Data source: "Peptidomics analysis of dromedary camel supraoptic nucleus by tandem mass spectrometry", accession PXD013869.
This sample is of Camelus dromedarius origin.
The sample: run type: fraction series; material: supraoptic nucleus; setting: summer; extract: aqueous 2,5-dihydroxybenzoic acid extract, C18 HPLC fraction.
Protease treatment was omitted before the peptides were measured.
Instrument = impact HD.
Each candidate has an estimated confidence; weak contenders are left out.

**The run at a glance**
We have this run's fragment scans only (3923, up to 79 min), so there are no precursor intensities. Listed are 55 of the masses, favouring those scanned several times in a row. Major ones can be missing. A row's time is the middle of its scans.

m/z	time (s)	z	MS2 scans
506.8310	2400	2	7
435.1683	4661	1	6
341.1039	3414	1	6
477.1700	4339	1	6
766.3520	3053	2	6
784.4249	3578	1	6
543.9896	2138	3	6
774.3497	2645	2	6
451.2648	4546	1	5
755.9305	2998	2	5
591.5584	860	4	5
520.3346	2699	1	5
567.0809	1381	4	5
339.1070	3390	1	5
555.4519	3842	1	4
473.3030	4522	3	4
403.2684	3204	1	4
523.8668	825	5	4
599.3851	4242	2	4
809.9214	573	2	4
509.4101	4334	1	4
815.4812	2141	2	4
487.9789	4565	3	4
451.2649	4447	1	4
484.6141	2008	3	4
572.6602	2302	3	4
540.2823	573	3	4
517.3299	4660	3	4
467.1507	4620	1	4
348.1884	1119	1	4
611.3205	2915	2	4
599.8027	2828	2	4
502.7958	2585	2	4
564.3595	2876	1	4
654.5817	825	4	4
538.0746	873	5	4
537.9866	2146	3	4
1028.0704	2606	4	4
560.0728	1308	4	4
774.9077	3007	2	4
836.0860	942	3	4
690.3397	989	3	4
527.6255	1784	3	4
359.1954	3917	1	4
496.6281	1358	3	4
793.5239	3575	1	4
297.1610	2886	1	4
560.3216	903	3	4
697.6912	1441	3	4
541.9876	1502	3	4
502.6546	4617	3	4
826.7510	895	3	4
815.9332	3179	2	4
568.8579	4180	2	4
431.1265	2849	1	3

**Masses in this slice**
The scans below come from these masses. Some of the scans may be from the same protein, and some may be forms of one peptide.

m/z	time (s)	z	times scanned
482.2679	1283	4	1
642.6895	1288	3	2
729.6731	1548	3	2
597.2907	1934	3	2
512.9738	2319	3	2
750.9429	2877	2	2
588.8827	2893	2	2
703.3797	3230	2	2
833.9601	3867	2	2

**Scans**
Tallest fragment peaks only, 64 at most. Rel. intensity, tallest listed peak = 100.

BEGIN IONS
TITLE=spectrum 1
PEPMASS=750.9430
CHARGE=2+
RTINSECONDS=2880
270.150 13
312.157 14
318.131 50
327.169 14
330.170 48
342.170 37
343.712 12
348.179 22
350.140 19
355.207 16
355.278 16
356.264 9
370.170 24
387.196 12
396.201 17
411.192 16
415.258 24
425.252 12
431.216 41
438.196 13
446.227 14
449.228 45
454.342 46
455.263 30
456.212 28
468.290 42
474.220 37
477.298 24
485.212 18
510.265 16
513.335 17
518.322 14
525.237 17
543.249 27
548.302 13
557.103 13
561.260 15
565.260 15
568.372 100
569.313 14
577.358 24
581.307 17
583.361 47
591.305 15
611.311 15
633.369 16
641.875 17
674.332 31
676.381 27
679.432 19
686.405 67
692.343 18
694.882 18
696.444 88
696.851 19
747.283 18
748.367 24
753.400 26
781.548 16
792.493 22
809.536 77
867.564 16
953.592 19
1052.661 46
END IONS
Sequence: LLKVNQIGSVTESL
Confidence: 85%
Alternative assignments: LLKVNQIGSVTESI [15%]
The I/L forms fit the peaks equally well.
Fragment assignments for the first candidate: 568.37 (b5) | 696.44 (b6) | 809.54 (b7) | 318.13 (internal TES) | 330.17 (y3-H2O) | 1052.66 (b10) | 454.34 (b4) | 449.23 (y4) | 468.29 (b9-H2O++) | 431.22 (y4-H2O) | 674.33 (y7-H2O) | 455.26 (internal VNQI) | 676.38 (b13-H2O++) | 477.30 (b9++) | 577.36 (b11++) | 792.49 (b7-NH3) | 348.18 (y3) | 953.59 (b9) | 679.43 (b6-NH3) | 692.34 (y7) | 641.88 (b12++) | 355.28 (b3) | 781.55 (a7) | 633.37 (b12-NH3++) | 518.32 (b10-NH3++) | 548.30 (y5)

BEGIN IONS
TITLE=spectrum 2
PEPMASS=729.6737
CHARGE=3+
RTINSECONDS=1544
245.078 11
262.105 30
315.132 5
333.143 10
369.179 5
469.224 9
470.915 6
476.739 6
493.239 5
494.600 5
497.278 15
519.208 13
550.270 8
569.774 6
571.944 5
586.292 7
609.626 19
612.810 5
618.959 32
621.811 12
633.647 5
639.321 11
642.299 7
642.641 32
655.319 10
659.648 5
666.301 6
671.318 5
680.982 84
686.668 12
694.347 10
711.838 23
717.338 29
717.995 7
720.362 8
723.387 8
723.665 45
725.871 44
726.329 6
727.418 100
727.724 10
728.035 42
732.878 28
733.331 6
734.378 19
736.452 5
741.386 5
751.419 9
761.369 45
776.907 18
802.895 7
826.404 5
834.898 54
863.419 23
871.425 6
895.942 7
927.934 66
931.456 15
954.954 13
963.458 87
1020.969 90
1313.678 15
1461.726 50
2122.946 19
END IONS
Sequence: DFENM[Oxidation]KRKQNDVFGEADQ
Confidence: 90%
Fragment assignments: 1020.97 (b17++) | 963.46 (b16++) | 927.93 (b15++) | 834.90 (b13++) | 761.37 (b12++) | 723.67 (p-H2O+++) | 262.11 (y2) | 717.34 (b6-CH4SO) | 711.84 (b11++) | 863.42 (b14++) | 519.21 (y5) | 954.95 (b16-NH3++) | 245.08 (y2-NH3) | 333.14 (y3) | 469.22 (b7++) | 642.30 (y16+++) | 315.13 (y3-H2O) | 826.40 (b13-NH3++)

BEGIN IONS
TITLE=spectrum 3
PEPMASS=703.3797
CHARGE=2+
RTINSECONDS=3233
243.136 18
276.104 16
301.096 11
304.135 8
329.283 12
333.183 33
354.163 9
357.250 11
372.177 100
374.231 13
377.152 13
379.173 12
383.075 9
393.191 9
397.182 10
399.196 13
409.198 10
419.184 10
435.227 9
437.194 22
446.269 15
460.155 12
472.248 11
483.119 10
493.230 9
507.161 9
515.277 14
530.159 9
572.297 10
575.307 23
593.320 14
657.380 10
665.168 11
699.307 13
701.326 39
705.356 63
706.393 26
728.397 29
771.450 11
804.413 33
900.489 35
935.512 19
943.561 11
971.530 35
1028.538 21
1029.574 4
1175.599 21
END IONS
Sequence: [Acetyl]-SLEVTRATAGM[Oxidation]VL
Confidence: 99%
Fragment assignments: 372.18 (b3) | 971.53 (b9) | 900.49 (b8) | 728.40 (b6) | 1175.60 (b11) | 1028.54 (b10) | 935.51 (y9) | 243.14 (b2) | 276.10 (internal AGM[Oxidation]) | 377.15 (internal TAGM[Oxidation]) | 572.30 (b5) | 354.16 (b3-H2O) | 435.23 (y4) | 304.14 (internal GM[Oxidation]V)

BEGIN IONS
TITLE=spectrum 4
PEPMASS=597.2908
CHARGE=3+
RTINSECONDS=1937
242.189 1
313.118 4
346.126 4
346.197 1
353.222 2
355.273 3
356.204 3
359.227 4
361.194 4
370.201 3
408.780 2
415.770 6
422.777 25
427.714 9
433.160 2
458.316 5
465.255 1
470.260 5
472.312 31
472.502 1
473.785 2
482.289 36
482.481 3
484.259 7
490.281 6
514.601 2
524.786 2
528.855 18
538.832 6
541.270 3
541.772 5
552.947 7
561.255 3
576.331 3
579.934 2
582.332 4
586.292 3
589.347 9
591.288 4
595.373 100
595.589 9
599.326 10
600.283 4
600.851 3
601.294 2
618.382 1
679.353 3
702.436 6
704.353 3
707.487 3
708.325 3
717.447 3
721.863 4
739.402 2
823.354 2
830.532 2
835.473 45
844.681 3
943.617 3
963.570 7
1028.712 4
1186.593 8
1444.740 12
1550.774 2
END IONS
Sequence: FRSGKYDLDFKSPDD
Confidence: 90%
Fragment assignments: 1444.74 (b12) | 427.71 (b7++) | 484.26 (b8++) | 541.77 (b9++) | 361.19 (b6-H2O++) | 591.29 (p-H2O+++) | 346.13 (y3) | 679.35 (b11++) | 576.33 (b5) | 708.33 (y6) | 561.26 (y5) | 370.20 (b6++) | 739.40 (b6) | 823.35 (y7) | 433.16 (y4)

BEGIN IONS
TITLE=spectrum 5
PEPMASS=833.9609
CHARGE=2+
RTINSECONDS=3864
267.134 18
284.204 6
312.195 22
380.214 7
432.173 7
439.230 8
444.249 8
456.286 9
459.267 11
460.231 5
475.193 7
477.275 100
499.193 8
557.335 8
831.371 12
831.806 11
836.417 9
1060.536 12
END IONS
Sequence: ITALGTSSSSATLPITF
Confidence: 90%
Fragment assignments: 477.28 (y4) | 312.20 (internal TLP) | 267.13 (y2) | 459.27 (y4-H2O) | 456.29 (b5) | 557.34 (b6)

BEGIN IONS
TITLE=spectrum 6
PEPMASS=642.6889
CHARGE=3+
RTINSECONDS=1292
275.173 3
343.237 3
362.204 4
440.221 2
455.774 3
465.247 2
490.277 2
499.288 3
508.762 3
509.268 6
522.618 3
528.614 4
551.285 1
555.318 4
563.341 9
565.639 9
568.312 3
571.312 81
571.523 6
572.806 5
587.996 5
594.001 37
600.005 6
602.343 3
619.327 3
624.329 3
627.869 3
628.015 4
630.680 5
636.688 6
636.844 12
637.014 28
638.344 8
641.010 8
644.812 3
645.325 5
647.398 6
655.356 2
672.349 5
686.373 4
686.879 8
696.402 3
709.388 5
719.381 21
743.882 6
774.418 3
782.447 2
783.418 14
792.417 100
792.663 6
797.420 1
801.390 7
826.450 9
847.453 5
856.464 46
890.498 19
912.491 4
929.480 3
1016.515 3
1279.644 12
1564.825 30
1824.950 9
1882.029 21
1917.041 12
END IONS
Sequence: TIKPDVQKSKEYFSKQ
Confidence: 99%
Fragment assignments: 792.42 (y13++) | 571.31 (y14+++) | 856.46 (y14++) | 1564.83 (b13) | 637.01 (p-NH3+++) | 890.50 (b15++) | 783.42 (y13-H2O++) | 636.84 (y10++) | 563.34 (b10++) | 826.45 (b14++) | 1824.95 (y15) | 801.39 (y6) | 743.88 (y12++) | 509.27 (y4) | 636.69 (p-H2O+++) | 709.39 (b12++) | 847.45 (y14-H2O++) | 572.81 (y9++) | 672.35 (y5) | 362.20 (y3) | 528.61 (y13+++) | 555.32 (b5) | 686.37 (y11++) | 774.42 (b13-NH3++) | 627.87 (b11++) | 568.31 (internal PDVQK) | 499.29 (b9++) | 508.76 (y8++) | 1016.52 (y8) | 455.77 (b8++) | 275.17 (y2) | 929.48 (y7) | 343.24 (b3) | 782.45 (b7) | 440.22 (internal PDVQ) | 465.25 (y7++) | 655.36 (internal PDVQKS) | 490.28 (b9-H2O++)

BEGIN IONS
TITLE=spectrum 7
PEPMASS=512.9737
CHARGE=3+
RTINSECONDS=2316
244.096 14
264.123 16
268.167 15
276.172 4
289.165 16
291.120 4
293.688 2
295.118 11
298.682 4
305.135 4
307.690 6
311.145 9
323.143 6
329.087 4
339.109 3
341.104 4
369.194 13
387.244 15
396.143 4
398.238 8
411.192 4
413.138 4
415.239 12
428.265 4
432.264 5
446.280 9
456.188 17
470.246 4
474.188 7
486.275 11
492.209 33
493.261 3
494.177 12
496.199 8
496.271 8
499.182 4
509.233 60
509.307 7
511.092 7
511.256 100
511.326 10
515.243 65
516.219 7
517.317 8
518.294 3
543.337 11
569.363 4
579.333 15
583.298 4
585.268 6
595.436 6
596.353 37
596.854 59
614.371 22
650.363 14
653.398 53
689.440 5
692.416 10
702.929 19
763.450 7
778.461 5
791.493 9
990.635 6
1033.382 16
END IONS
Sequence: PAVFKAPIRPDIVN
Confidence: 99%
Fragment assignments: 596.85 (b11++) | 653.40 (b12++) | 596.35 (b6-H2O) | 614.37 (b6) | 702.93 (b13++) | 579.33 (internal PIRPD) | 387.24 (a4) | 268.17 (b3) | 369.19 (internal RPD) | 415.24 (b4) | 543.34 (b5) | 692.42 (internal PIRPDI) | 446.28 (internal AVFK) | 307.69 (b6++) | 298.68 (b6-H2O++)

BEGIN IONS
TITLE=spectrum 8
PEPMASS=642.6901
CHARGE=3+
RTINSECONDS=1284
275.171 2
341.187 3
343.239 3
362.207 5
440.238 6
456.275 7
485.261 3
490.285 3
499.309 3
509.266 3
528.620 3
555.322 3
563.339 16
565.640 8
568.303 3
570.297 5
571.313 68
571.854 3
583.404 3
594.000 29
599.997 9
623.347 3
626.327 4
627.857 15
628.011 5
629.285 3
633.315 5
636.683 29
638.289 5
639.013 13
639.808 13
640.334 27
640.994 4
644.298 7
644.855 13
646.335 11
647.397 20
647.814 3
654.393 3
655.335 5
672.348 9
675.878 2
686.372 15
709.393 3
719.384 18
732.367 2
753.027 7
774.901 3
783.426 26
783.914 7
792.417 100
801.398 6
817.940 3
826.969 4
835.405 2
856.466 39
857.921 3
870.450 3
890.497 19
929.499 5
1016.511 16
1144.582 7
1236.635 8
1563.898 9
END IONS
The same precursor as scan 6 and at about the same time. Shared peaks include scan 6's y6, y7, y8, y11++, y13++, y13+++, y14++ and y14+++.
Sequence: TIKPDVQKSKEYFSKQ
Confidence: 99%
Fragment assignments: 792.42 (y13++) | 571.31 (y14+++) | 856.47 (y14++) | 636.68 (p-H2O+++) | 783.43 (y13-H2O++) | 890.50 (b15++) | 1016.51 (y8) | 563.34 (b10++) | 686.37 (y11++) | 627.86 (b11++) | 672.35 (y5) | 783.91 (y13-NH3++) | 1144.58 (y9) | 801.40 (y6) | 362.21 (y3) | 929.50 (y7) | 655.34 (y5-NH3) | 555.32 (b5) | 709.39 (b12++) | 509.27 (y4) | 490.29 (b9-H2O++) | 654.39 (b6) | 341.19 (internal KPD) | 343.24 (b3) | 817.94 (b14-NH3++) | 528.62 (y13+++) | 275.17 (y2)

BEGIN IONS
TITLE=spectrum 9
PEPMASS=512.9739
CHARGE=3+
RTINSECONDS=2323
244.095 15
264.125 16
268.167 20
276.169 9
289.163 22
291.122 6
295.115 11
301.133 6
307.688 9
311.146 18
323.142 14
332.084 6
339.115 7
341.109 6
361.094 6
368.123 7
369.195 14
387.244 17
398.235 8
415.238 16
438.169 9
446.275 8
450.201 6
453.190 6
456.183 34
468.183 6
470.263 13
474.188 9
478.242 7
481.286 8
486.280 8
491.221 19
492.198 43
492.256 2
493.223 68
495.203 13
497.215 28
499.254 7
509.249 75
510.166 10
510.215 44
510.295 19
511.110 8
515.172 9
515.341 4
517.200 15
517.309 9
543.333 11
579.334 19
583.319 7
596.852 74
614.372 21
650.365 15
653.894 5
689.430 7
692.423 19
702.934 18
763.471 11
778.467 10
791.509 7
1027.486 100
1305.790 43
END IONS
The same precursor as scan 7 and at about the same time. Shared peaks include that scan's b3, b4, b5, b6, b6++, b11++ and b13++.
Sequence: PAVFKAPIRPDIVN
Confidence: 99%
Fragment assignments: 596.85 (b11++) | 1305.79 (b12) | 614.37 (b6) | 268.17 (b3) | 702.93 (b13++) | 387.24 (a4) | 415.24 (b4) | 543.33 (b5) | 307.69 (b6++) | 515.34 (a5)

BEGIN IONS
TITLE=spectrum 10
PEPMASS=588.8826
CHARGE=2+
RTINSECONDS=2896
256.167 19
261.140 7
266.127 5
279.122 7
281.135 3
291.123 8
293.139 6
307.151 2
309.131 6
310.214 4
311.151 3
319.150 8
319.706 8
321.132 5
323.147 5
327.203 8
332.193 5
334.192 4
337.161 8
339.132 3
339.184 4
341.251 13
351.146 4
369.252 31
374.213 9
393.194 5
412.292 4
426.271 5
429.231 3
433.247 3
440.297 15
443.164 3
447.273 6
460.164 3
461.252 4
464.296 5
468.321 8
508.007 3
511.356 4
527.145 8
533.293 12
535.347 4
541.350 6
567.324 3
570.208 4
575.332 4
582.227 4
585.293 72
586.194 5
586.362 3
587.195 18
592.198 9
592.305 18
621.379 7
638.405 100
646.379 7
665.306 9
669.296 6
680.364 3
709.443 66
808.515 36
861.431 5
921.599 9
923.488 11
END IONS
Sequence: GVVLVAPPLRVG
Confidence: 90%
Fragment assignments: 638.41 (y6) | 709.44 (y7) | 808.52 (y8) | 369.25 (b4) | 256.17 (b3) | 921.60 (y9) | 319.71 (y6++) | 468.32 (b5) | 621.38 (y6-NH3) | 541.35 (y5) | 464.30 (internal PPLR)

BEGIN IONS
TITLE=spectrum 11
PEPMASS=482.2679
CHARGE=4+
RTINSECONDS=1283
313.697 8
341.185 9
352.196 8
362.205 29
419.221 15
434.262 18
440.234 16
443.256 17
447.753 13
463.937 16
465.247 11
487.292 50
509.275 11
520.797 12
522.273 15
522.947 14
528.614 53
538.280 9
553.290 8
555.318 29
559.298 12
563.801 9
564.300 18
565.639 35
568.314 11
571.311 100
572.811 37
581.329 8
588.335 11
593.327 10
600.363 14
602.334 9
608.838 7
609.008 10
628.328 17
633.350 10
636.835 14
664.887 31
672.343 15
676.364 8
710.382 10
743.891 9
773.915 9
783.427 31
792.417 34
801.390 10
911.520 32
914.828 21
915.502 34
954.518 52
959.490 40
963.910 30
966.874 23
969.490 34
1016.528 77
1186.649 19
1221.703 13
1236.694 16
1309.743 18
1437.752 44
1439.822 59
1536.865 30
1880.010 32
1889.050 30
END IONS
The same neutral mass as scan 6, at another charge and at about the same time. Shared peaks include scan 6's y7++, y8, y9++, y10++, y12++, y13++, y13+++ and y14+++.
Sequence: TIKPDVQKSKEYFSKQ
Confidence: 99%
Fragment assignments: 571.31 (y14+++) | 1016.53 (y8) | 528.61 (y13+++) | 572.81 (y9++) | 792.42 (y13++) | 362.21 (y3) | 555.32 (b5) | 564.30 (y9-NH3++) | 628.33 (y10-NH3++) | 1236.69 (b11-H2O) | 672.34 (y5) | 636.84 (y10++) | 465.25 (y7++) | 568.31 (internal PDVQK) | 509.28 (y4) | 609.01 (y15+++) | 801.39 (y6) | 563.80 (y9-H2O++) | 341.19 (internal KPD) | 773.92 (b13-H2O++) | 743.89 (y12++)

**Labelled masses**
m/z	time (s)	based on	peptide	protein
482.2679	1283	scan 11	TIKPDVQKSKEYFSKQ	Peroxiredoxin-1 (A0A5N4DD36)
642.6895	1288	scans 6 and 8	TIKPDVQKSKEYFSKQ	Peroxiredoxin-1 (A0A5N4DD36)
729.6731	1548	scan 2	DFENM[Oxidation]KRKQNDVFGEADQ	Rab GDP dissociation inhibitor (A0A5N4C2A3)
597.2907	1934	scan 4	FRSGKYDLDFKSPDD	Enolase (A0A5N4DC45)
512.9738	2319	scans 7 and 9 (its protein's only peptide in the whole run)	PAVFKAPIRPDIVN	Large ribosomal subunit protein uL4 (A0A5N4E3X7) (rests on one peptide)
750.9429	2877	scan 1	LLKVNQIGSVTESL	Enolase (A0A5N4DC45)
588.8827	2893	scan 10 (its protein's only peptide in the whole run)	GVVLVAPPLRVG	LSM3 (rests on one peptide)
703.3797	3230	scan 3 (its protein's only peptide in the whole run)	[Acetyl]-SLEVTRATAGM[Oxidation]VL	Asparagine--tRNA ligase, cytoplasmic (A0A5N4CBH4) (rests on one peptide)
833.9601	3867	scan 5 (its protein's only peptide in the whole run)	ITALGTSSSSATLPITF	Amino acid transporter (A0A5N4ECJ4) (rests on one peptide)

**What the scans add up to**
- Scans 1 and 4: 2 peptides of Enolase (Cadr_000013178, A0A5N4DC45). These scans cover residues 262-276 and 351-364 of its 444 residues.